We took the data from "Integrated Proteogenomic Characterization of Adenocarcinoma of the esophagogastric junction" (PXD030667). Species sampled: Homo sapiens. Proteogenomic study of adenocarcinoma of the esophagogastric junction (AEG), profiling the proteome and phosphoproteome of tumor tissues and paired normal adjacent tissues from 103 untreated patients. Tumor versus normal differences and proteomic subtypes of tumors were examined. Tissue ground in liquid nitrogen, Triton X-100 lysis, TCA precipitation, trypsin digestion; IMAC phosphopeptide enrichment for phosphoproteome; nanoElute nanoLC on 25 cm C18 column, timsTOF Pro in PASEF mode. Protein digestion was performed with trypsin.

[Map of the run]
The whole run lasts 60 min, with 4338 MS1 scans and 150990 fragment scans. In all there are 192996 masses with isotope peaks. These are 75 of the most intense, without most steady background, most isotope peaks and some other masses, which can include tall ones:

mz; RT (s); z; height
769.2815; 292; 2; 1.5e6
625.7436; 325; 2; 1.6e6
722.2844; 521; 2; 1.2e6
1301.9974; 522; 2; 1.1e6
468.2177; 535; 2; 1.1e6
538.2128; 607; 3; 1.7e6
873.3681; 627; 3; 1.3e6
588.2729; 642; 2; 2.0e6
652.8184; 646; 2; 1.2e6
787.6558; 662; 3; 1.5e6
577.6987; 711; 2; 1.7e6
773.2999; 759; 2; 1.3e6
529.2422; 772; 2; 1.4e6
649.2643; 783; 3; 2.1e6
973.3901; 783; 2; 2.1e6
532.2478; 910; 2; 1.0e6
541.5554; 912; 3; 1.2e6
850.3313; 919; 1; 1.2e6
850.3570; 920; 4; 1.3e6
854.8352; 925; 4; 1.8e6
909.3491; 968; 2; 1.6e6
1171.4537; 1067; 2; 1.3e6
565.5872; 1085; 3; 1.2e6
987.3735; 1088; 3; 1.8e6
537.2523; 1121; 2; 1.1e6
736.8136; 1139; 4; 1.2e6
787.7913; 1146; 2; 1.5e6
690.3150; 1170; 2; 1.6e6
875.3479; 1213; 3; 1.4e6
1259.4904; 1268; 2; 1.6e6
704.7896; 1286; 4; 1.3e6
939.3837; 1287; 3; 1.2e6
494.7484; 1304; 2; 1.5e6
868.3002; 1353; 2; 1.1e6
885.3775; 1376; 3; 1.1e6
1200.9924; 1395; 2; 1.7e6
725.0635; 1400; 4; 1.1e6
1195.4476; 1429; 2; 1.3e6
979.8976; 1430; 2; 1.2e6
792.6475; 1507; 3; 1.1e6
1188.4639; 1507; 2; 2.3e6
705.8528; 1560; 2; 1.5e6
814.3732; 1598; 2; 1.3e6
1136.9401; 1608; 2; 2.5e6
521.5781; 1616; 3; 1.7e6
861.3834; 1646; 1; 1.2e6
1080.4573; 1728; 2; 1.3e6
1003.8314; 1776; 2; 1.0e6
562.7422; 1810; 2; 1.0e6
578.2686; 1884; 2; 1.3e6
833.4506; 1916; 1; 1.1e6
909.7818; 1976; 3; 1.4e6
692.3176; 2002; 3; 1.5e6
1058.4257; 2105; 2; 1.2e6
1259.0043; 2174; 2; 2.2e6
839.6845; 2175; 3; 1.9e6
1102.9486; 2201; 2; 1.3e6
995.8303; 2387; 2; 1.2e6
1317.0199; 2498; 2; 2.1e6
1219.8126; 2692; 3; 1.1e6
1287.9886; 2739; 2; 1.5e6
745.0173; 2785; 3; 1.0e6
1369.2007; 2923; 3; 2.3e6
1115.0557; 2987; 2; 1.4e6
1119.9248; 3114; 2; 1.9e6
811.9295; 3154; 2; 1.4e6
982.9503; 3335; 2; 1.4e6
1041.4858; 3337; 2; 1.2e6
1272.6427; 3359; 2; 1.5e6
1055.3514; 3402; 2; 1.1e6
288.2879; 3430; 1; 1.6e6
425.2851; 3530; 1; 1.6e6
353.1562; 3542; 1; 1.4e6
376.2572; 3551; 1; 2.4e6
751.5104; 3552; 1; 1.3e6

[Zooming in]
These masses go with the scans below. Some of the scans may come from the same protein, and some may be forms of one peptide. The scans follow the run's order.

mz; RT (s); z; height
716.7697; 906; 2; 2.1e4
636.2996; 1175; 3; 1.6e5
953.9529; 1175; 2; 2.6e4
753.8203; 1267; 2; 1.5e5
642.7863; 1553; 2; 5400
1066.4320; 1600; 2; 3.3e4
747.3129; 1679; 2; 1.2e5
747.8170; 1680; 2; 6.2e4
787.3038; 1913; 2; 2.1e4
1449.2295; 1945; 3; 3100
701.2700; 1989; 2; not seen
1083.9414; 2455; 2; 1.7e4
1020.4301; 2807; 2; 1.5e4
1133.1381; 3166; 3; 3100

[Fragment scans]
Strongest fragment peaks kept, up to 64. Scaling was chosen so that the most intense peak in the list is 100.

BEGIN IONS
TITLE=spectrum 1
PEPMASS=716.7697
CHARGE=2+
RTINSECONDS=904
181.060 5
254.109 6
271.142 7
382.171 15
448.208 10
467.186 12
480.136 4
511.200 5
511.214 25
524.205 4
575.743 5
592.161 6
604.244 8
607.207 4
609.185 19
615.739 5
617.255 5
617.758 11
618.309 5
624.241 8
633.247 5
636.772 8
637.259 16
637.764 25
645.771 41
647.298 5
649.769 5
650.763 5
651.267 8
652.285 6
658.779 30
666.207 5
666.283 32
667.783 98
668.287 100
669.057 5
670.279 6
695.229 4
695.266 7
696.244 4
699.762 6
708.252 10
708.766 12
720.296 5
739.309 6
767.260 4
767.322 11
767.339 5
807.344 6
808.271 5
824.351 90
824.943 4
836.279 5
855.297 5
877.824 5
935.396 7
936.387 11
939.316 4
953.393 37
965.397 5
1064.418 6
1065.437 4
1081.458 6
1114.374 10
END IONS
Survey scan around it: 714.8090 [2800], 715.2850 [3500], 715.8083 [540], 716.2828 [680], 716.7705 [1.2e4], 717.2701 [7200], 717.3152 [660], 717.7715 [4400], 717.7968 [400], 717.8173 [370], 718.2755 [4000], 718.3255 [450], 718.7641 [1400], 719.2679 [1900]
Annotation: none made
Call: none found

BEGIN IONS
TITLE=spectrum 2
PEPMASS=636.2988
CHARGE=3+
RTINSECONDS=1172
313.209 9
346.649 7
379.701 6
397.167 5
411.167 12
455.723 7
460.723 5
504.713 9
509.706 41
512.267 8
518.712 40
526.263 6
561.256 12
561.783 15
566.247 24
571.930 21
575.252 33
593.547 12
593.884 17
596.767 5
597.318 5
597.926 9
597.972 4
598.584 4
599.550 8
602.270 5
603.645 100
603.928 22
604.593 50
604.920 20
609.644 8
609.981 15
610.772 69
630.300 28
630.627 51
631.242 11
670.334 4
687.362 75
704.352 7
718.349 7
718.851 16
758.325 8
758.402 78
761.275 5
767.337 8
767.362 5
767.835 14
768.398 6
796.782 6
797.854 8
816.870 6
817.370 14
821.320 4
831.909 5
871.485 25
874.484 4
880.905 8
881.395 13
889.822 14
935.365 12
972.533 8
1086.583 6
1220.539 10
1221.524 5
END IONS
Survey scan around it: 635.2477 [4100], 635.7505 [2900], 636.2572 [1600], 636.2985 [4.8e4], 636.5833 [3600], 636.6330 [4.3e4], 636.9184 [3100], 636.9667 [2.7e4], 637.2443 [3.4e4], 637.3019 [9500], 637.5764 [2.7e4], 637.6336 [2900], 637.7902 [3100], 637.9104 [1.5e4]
Annotation: b2 at 313.21, b5++ at 346.65, y7++ at 379.70, b6++ at 411.17, b8-H2O++ at 509.71, b8++ at 518.71, b9-H3PO4++ at 526.26, b10-H3PO4++ at 561.78, b9-H2O++ at 566.25, b9++ at 575.25, parent-H3PO4+++ at 603.65, b10++ at 610.77, parent-H2O+++ at 630.30, parent-NH3+++ at 630.63, y6-NH3 at 670.33, y6 at 687.36, b13-H3PO4++ at 718.35, b13-H2O++ at 758.33, y7 at 758.40, b13++ at 767.34, b13++ 13C at 767.84, y14++ at 797.85, b14++ at 816.87, b6 at 821.32, b15-H3PO4++ at 831.91, y8 at 871.49, b15++ at 880.91, b7 at 935.37, y9 at 972.53, y10 at 1086.58, b10 at 1220.54
Call: RRPS[+79.9663]DENTIAPSEVQK
P(correct): 0.99
Source protein: Liprin-beta-1 (PPFIBP1, Q86W92)

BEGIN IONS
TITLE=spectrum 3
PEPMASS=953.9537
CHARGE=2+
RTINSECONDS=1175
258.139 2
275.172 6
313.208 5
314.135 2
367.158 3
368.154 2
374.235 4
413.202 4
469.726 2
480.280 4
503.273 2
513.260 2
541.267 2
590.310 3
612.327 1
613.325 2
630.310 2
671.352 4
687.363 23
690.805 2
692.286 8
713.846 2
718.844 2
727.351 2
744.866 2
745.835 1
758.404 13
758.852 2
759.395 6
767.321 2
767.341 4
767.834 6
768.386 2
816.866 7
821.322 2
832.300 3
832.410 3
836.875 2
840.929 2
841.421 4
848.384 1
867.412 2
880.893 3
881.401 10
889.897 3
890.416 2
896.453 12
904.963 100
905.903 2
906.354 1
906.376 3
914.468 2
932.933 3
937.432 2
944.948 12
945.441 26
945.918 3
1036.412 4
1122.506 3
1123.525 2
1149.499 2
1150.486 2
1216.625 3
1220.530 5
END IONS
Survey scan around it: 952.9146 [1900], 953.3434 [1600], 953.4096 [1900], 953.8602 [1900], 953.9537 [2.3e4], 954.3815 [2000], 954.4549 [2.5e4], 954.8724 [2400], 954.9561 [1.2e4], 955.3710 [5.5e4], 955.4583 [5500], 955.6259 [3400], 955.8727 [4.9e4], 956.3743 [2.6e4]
Same neutral mass as scan 2, at another charge and at about the same time. The peaks in common include that scan's b2, b6, b10, b13++, b14++, b15++, y6 and y7.
Annotation: y2-NH3 at 258.14, y2 at 275.17, b2 at 313.21, int. PSE at 314.14, y3 at 374.24, int. PSEV at 413.20, b8-H3PO4++ at 469.73, y4 at 503.27, y5 at 590.31, y6 at 687.36, b5 at 692.29, y7 at 758.40, b13++ at 767.34, b14++ at 816.87, b6 at 821.32, b15++ at 880.89, parent-H3PO4++ at 904.96, parent-H2O++ at 944.95, parent-NH3++ at 945.44, b8 at 1036.41, b9 at 1149.50, b10 at 1220.53
Call: RRPS[+79.9663]DENTIAPSEVQK
P(correct): 0.98
Source protein: Liprin-beta-1 (PPFIBP1, Q86W92)

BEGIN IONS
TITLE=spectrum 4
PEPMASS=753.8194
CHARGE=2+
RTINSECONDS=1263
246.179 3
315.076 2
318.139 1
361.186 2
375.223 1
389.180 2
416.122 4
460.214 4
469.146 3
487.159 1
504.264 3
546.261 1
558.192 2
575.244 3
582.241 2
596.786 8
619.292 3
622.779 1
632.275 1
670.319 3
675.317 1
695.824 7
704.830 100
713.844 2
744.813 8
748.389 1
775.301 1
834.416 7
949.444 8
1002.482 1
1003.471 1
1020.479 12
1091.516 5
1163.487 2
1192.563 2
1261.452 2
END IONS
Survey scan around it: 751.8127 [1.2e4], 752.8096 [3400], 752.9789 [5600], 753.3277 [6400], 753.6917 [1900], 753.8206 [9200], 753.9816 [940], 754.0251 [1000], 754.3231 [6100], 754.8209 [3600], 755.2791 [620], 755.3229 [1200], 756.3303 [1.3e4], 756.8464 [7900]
Annotation: y2 at 246.18, b2 at 315.08, b3-H3PO4 at 318.14, y3 at 375.22, b4-H3PO4 at 389.18, b3 at 416.12, b5-H3PO4 at 460.21, b4-H2O at 469.15, b4 at 487.16, y4 at 504.26, y10++ at 546.26, b5 at 558.19, b6-H3PO4 at 575.24, b11-H3PO4++ at 582.24, y11++ at 596.79, y5 at 619.29, y12++ at 670.32, parent-H3PO4++ at 704.83, parent-H2O++ at 744.81, y7 at 834.42, y8 at 949.44, y9 at 1020.48, y10 at 1091.52, b11-H3PO4 at 1163.49, y11 at 1192.56, b11 at 1261.45
Call: S[+79.9663]FTAADSKDEEVK
P(correct): 0.99
Source protein: Solute carrier family 66 member 2 (SLC66A2, Q8N2U9)

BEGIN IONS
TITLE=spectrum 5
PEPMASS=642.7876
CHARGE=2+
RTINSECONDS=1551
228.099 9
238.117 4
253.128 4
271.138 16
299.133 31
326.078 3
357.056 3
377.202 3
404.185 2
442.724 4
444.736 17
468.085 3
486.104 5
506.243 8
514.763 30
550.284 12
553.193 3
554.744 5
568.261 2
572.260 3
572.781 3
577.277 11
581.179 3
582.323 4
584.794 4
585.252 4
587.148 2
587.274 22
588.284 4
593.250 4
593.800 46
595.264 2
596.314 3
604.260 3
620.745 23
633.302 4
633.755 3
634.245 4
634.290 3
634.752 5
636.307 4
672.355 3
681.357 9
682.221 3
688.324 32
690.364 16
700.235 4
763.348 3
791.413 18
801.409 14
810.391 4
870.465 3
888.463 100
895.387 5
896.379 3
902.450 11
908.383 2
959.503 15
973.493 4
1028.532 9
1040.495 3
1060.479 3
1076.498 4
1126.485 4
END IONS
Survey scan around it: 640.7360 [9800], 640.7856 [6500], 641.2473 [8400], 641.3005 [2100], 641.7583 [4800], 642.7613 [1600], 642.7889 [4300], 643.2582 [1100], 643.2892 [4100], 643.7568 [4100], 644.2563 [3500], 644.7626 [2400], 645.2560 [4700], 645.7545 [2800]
Annotation: b3-H3PO4 at 228.10, b4-H3PO4 at 299.13, b3 at 326.08, y3 at 377.20, y8++ at 444.74, y4 at 506.24, y10-H3PO4++ at 514.76, y11-H3PO4++ at 550.28, y10-H2O++ at 554.74, y5 at 577.28, parent-H3PO4++ at 593.80, y6-H2O at 672.36, b8-H3PO4 at 681.36, y6 at 690.36, y7 at 791.41, b9-H3PO4 at 810.39, y8-H2O at 870.47, y8 at 888.46, b9 at 908.38, y9 at 959.50, y10-H3PO4 at 1028.53, b11-H3PO4 at 1040.50, y10 at 1126.49
Call: SAS[+79.9663]APTLAETEK
P(correct): 0.98
Source protein: a variant or close relative of Liprin-beta-1 (PPFIBP1, Q86W92)

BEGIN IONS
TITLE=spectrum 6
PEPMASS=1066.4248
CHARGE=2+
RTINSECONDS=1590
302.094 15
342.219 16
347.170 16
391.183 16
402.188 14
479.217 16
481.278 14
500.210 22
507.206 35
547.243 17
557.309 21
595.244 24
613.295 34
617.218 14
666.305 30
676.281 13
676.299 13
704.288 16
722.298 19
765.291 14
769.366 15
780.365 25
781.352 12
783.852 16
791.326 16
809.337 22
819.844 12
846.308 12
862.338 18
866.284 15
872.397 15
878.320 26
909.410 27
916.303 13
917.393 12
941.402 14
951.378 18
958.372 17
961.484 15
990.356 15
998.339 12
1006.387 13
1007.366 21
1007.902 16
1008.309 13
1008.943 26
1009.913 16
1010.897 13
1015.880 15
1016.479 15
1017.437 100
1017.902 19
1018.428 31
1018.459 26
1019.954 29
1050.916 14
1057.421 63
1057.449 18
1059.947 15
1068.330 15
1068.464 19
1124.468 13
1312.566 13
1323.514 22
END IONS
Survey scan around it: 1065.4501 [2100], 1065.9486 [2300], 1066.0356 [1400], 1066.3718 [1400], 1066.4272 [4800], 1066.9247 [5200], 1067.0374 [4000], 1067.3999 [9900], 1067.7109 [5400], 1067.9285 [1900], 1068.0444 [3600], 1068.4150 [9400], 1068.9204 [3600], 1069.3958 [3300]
Annotation: b4 at 507.21, y5 at 617.22, y6-H3PO4 at 666.31, b6-H2O at 704.29, b6 at 722.30, y7-H3PO4 at 780.37, b7-H2O at 791.33, b7 at 809.34, y7 at 878.32, y8 at 1006.39, parent-H3PO4++ at 1017.44, parent-H2O++ at 1057.42, y10-H3PO4 at 1124.47, y12-H3PO4 at 1312.57, y11 at 1323.51
Call: VDYESQSTDTQNFSSES[+79.9663]K
P(correct): 0.40
Close rivals: VDYESQSTDTQNFSS[+79.9663]ESK, probability 0.25; VDYESQSTDTQNFS[+79.9663]SESK, probability 0.20
Localization is not certain.
Source protein: Insulin-like growth factor-binding protein 3 (IGFBP3, P17936)

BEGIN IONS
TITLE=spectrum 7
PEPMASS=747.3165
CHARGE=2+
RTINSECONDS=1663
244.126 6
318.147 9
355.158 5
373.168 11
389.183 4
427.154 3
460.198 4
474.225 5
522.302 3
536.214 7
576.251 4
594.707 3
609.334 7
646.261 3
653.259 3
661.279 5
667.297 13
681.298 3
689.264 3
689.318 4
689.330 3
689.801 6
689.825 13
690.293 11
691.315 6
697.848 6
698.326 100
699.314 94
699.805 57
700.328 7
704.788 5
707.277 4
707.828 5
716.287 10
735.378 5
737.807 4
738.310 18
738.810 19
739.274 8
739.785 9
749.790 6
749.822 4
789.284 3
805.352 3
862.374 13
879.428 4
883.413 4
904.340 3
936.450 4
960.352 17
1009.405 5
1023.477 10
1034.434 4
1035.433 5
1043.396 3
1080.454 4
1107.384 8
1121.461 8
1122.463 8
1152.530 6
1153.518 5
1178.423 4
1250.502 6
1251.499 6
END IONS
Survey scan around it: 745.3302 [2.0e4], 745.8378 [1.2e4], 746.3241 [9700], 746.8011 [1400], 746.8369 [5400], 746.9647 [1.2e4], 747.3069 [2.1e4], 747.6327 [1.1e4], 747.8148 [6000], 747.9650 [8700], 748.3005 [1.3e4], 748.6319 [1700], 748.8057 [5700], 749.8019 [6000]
Annotation: b2 at 244.13, b3-H2O at 355.16, b3 at 373.17, b4 at 460.20, y4 at 522.30, y5 at 609.33, b7 at 661.28, y13-NH3++ at 681.30, y13++ at 689.80, parent-H3PO4++ at 698.33, y7-H3PO4 at 735.38, parent-H2O++ at 738.31, parent-NH3++ at 738.81, y9-H3PO4 at 879.43, y10-H3PO4 at 936.45, y11-H3PO4 at 1023.48, y10 at 1034.43, y11 at 1121.46, y11 13C at 1122.46, y12-H3PO4 at 1152.53, y12 at 1250.50, y12 13C at 1251.50
Call: DKESGGSGS[+79.9663]SLFSR
P(correct): 0.90
Close rivals: DKESGGSGSS[+79.9663]LFSR, probability 0.05
Localization is not certain.
Source protein: Monocarboxylate transporter 10 (SLC16A10, Q8TF71)

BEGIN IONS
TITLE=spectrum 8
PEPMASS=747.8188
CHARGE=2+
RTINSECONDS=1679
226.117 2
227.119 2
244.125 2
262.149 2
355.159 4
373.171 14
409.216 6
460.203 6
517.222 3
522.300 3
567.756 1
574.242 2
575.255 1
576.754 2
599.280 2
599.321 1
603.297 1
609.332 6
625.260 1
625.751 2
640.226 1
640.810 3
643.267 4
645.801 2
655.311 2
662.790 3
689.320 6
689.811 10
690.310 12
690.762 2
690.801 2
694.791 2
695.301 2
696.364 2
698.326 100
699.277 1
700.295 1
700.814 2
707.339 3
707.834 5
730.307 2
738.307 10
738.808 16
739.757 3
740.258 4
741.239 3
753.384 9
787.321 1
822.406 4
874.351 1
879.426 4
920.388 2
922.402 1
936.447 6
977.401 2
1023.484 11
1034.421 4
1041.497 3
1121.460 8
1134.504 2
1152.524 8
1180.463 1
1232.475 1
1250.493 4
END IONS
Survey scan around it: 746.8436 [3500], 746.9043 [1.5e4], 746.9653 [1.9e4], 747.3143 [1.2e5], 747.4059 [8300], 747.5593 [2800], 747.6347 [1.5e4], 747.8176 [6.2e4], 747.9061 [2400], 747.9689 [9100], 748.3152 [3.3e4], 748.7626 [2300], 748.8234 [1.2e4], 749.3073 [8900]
Annotation: b2-H2O at 226.12, b2 at 244.13, y2 at 262.15, b3-H2O at 355.16, b3 at 373.17, y3 at 409.22, b4 at 460.20, b5 at 517.22, y4 at 522.30, b12-H3PO4++ at 567.76, b6 at 574.24, y5 at 609.33, y12++ at 625.75, y13-H3PO4++ at 640.81, b7-H3PO4 at 643.27, y6 at 696.36, parent-H3PO4++ at 698.33, parent-H2O++ at 738.31, parent-H2O++ 13C at 738.81, b7 at 741.24, y7 at 753.38, b9-H3PO4 at 787.32, y8-H3PO4 at 822.41, b10-H3PO4 at 874.35, y9-H3PO4 at 879.43, y8 at 920.39, y10-H3PO4 at 936.45, y9 at 977.40, y11-H3PO4 at 1023.48, y10 at 1034.42, y11 at 1121.46, b12-H3PO4 at 1134.50, y12-H3PO4 at 1152.52, b12 at 1232.48, y12 at 1250.49
Call: DKESGGS[+79.9663]GSSLFSR with an M+1 precursor
P(correct): 0.99
Source protein: Monocarboxylate transporter 10 (SLC16A10, Q8TF71)

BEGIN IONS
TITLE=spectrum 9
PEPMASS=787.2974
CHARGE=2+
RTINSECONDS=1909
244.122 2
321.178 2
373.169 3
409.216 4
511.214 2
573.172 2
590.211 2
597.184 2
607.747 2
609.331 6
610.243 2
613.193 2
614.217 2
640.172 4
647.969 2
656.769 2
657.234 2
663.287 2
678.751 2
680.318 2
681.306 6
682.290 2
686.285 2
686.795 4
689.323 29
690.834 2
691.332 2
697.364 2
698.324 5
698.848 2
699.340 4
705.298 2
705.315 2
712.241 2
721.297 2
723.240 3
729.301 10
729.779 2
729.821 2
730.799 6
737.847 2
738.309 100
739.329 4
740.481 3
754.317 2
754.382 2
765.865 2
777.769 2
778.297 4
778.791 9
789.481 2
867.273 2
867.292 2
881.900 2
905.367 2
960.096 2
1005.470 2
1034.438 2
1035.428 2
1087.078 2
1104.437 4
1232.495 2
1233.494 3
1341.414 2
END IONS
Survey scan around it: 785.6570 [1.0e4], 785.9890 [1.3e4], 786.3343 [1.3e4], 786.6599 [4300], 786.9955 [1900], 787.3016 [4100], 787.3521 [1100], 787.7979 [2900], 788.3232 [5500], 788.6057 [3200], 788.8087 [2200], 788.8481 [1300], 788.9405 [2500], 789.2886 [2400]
Relative to scan 7, the neutral mass is about 79.96 Da heavier. The peaks in common include scan 7's b3 and y5. Shifted by that mass, divided by the ion's charge: that scan's y13++ to 729.78.
Annotation: b3 at 373.17, y3 at 409.22, b5 at 597.18, y5 at 609.33, y13++ at 729.78, parent-H3PO4++ at 738.31, parent-H2O++ at 778.30, b9-H3PO4 at 867.29, y12-H3PO4 at 1232.50, y12-H3PO4 13C at 1233.49
Call: DKES[+79.9663]GGS[+79.9663]GSSLFSR
P(correct): 0.55
Close rivals: DKES[+79.9663]GGSGS[+79.9663]SLFSR, probability 0.40
Localization is not certain.
Source protein: Monocarboxylate transporter 10 (SLC16A10, Q8TF71)

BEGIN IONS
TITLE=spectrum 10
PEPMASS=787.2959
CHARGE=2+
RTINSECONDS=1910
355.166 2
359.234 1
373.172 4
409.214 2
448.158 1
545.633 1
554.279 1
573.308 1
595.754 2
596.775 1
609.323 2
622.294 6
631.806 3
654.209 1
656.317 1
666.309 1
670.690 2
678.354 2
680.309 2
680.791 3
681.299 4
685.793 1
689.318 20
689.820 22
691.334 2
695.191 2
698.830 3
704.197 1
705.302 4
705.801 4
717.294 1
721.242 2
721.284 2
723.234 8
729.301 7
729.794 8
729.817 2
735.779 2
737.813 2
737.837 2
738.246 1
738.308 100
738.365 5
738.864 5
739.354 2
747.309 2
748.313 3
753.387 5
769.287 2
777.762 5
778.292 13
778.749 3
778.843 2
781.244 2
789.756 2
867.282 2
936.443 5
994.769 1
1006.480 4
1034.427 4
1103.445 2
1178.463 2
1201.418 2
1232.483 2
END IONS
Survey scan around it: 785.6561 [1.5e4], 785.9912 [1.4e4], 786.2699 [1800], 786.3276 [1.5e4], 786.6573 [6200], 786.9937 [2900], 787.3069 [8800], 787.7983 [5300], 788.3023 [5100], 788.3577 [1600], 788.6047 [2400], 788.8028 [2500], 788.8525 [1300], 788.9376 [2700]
Compared with scan 7, this peptide measures about 79.96 Da heavier. Shared peaks include scan 7's b3 and y10. Shifted by that mass, divided by the ion's charge: that scan's y11 to 1201.42, y13++ to 729.79.
Annotation: b3-H2O at 355.17, b3 at 373.17, y3 at 409.21, b6 at 654.21, y6-H2O at 678.35, y13-H3PO4++ at 680.79, y13-H3PO4++ 13C at 681.30, y13-NH3++ at 721.28, b7-H3PO4 at 723.23, y13++ at 729.79, parent-H3PO4++ at 738.31, y7 at 753.39, parent-H2O++ at 778.29, b9-H3PO4 at 867.28, y10-H3PO4 at 936.44, y10 at 1034.43, y11-H3PO4 at 1103.45, y11 at 1201.42, y12-H3PO4 at 1232.48
Call: DKES[+79.9663]GGS[+79.9663]GSSLFSR
P(correct): 0.95
Source protein: Monocarboxylate transporter 10 (SLC16A10, Q8TF71)

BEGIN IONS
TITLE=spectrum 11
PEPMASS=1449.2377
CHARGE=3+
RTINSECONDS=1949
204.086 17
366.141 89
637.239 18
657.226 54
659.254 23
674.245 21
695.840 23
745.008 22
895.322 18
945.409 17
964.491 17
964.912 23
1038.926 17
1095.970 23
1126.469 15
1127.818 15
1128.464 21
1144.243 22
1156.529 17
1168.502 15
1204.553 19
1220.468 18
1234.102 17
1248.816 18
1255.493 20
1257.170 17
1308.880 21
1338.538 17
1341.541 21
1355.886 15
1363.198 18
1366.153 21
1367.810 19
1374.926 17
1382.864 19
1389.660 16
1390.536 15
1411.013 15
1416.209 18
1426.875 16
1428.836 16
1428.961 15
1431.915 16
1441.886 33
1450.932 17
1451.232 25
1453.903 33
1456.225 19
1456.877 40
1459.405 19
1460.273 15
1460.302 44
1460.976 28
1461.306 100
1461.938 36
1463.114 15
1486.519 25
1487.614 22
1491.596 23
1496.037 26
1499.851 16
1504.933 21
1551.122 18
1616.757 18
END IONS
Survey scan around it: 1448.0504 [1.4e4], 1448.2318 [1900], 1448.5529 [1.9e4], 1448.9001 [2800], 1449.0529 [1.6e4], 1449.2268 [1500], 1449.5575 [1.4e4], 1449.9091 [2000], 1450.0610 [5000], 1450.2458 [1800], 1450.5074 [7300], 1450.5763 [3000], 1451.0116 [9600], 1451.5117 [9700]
Annotation: none made
Call: no peptide assigned

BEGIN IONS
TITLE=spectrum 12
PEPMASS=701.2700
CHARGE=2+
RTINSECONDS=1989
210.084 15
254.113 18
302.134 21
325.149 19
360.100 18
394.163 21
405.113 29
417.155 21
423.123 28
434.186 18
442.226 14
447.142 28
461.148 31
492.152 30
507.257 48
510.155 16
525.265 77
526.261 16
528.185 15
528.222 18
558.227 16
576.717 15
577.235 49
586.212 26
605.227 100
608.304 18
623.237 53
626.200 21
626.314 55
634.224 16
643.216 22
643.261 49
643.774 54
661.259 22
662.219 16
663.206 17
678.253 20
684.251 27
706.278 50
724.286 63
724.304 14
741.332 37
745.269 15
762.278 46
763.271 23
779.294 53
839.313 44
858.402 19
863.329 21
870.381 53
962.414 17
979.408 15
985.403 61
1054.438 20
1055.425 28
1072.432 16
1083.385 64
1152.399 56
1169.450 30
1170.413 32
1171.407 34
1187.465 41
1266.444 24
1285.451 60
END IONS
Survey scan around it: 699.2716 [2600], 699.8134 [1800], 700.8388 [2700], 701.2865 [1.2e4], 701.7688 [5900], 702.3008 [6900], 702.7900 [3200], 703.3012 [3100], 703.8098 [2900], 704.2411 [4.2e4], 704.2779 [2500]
Annotation: b3-H3PO4 at 254.11, y3-NH3 at 302.13, b4-H3PO4 at 325.15, int. DED at 360.10, b4-H2O at 405.11, y4-NH3 at 417.16, b4 at 423.12, y4 at 434.19, int. TDED at 461.15, b5-H2O at 492.15, b5 at 510.16, b6-H3PO4 at 525.27, b6-H2O at 605.23, b6 at 623.24, b7-H3PO4 at 626.31, y6 at 678.25, b7-H2O at 706.28, b7 at 724.29, b8-H3PO4 at 741.33, y7-NH3 at 762.28, y7 at 779.29, b8 at 839.31, b9-H3PO4 at 870.38, y9 at 979.41, b10-H3PO4 at 985.40, b11-H3PO4 at 1072.43, b10 at 1083.39, b11-H2O at 1152.40, b11 at 1170.41, b11 13C at 1171.41, b12-H2O at 1266.44
Call: S[+79.9663]PSASITDEDSNV
P(correct): 0.98
Source protein: Liprin-beta-1 (PPFIBP1, Q86W92)

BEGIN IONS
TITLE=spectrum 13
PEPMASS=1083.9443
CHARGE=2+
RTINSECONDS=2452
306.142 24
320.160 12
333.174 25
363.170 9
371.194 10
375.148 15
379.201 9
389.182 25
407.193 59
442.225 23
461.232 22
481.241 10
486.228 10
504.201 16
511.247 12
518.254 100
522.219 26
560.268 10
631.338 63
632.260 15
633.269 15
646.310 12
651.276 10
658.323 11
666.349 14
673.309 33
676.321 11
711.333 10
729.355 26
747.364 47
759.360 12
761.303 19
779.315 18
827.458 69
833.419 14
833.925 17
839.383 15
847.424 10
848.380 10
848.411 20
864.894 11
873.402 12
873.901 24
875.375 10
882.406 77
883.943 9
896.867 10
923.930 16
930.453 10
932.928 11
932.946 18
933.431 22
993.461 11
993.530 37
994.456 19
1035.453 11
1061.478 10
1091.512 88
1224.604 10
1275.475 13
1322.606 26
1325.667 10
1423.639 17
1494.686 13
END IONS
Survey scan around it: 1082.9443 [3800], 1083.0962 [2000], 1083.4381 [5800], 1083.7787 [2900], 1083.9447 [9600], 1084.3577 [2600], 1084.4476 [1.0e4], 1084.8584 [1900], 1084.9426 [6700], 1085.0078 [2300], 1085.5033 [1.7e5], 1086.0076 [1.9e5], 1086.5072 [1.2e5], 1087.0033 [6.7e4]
Annotation: b4 at 375.15, b5-H2O at 504.20, b5 at 522.22, b6-H2O at 632.26, y6 at 666.35, b7-H2O at 761.30, b7 at 779.32, b8-NH3 at 875.38, y15++ at 896.87, y9 at 993.46, y11 at 1275.48
Call: SASEFQELDS[+79.9663]PDDTM[+15.9949]GTIK
P(correct): 0.90
Source protein: Mitogen-activated protein kinase kinase kinase kinase 2 (MAP4K2, Q12851)

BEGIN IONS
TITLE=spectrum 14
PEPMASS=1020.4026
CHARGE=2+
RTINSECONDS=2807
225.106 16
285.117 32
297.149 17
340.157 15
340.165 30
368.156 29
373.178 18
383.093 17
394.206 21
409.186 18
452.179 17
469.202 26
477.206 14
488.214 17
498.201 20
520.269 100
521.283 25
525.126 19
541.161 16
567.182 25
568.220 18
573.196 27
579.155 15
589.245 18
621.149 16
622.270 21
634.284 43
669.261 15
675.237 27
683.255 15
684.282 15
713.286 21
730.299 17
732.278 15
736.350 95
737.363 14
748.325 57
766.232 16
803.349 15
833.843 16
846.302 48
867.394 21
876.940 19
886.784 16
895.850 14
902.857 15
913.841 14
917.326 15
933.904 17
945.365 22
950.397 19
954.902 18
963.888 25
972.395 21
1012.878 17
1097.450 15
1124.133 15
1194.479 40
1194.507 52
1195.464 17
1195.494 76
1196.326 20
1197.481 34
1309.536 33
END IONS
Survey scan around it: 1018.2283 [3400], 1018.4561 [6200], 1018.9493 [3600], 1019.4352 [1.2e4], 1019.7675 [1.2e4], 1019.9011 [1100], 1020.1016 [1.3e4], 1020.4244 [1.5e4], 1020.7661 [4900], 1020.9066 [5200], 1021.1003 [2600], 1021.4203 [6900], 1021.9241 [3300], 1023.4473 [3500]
Annotation: b3-H3PO4 at 285.12, b3 at 383.09, y4 at 520.27, b5-H2O at 567.18, y10-NH3++ at 589.25, b6-H3PO4 at 634.28, y6 at 736.35, b7-H3PO4 at 748.33, b7 at 846.30, y7 at 867.39, y9 at 1097.45, y10 at 1194.51
Call: S[+79.9663]QSTTFNPDDMSEPEFK
P(correct): 0.85
Close rivals: SQS[+79.9663]TTFNPDDMSEPEFK, probability 0.05
Localization is not certain.
Source protein: Liprin-beta-1 (PPFIBP1, Q86W92)

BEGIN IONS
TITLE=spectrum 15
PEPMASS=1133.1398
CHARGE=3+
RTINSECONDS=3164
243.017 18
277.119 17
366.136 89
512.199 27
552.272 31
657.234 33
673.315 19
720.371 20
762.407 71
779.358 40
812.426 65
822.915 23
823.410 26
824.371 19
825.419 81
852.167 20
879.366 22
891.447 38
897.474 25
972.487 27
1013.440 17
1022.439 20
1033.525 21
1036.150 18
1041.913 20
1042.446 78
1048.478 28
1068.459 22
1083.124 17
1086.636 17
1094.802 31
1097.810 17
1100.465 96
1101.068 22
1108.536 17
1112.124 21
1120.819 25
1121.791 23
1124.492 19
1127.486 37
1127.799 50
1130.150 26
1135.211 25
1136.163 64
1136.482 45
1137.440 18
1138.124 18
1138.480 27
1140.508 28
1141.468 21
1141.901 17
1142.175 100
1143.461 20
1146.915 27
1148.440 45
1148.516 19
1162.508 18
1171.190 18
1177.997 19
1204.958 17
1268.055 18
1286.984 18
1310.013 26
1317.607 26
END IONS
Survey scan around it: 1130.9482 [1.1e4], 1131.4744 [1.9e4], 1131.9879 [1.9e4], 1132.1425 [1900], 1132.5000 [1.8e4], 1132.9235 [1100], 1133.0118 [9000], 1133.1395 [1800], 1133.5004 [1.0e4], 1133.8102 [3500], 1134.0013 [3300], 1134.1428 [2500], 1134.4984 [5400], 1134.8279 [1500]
Annotation: y9++ at 552.27, b8 at 779.36, y7 at 825.42, y8 at 972.49, parent-H3PO4+++ at 1100.47, parent-NH3+++ at 1127.49, y19++ at 1178.00, b22++ at 1286.98, y21++ at 1310.01
Call: ASDPHLGTPS[+79.9663]PEDC[+57.0215]ELETYDMFPDTIHSR
P(correct): 0.45
Close rivals: ASDPHLGTPSPEDC[+57.0215]ELETY[+79.9663]DMFPDTIHSR, probability 0.10
Localization is not certain.
Source protein: Mitogen-activated protein kinase kinase kinase kinase 2 (MAP4K2, Q12851), if the peptide is right

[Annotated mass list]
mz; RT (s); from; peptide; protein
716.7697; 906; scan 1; no label; -
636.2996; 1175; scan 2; RRPS[+79.9663]DENTIAPSEVQK; PPFIBP1
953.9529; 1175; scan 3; RRPS[+79.9663]DENTIAPSEVQK; PPFIBP1
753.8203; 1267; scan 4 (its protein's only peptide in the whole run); S[+79.9663]FTAADSKDEEVK; SLC66A2 (rests on one peptide)
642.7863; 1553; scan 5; SAS[+79.9663]APTLAETEK; a variant or close relative of PPFIBP1
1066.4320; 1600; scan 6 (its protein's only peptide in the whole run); VDYESQSTDTQNFSSES[+79.9663]K (site uncertain); IGFBP3 (rests on one peptide)
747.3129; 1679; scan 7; DKESGGSGS[+79.9663]SLFSR (site uncertain); SLC16A10
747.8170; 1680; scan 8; DKESGGS[+79.9663]GSSLFSR with an M+1 precursor; SLC16A10
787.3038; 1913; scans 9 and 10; DKES[+79.9663]GGS[+79.9663]GSSLFSR; SLC16A10
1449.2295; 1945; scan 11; no label; -
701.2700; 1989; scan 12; S[+79.9663]PSASITDEDSNV; PPFIBP1
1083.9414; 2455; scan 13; SASEFQELDS[+79.9663]PDDTM[+15.9949]GTIK; MAP4K2
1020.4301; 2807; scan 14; S[+79.9663]QSTTFNPDDMSEPEFK (site uncertain); PPFIBP1
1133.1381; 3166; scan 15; ASDPHLGTPS[+79.9663]PEDC[+57.0215]ELETYDMFPDTIHSR (only a guess); MAP4K2, if the peptide is right

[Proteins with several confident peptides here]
- Scans 2, 3, 5, 12 and 14: 4 peptides of Liprin-beta-1 (PPFIBP1, Q86W92) or of its close relatives.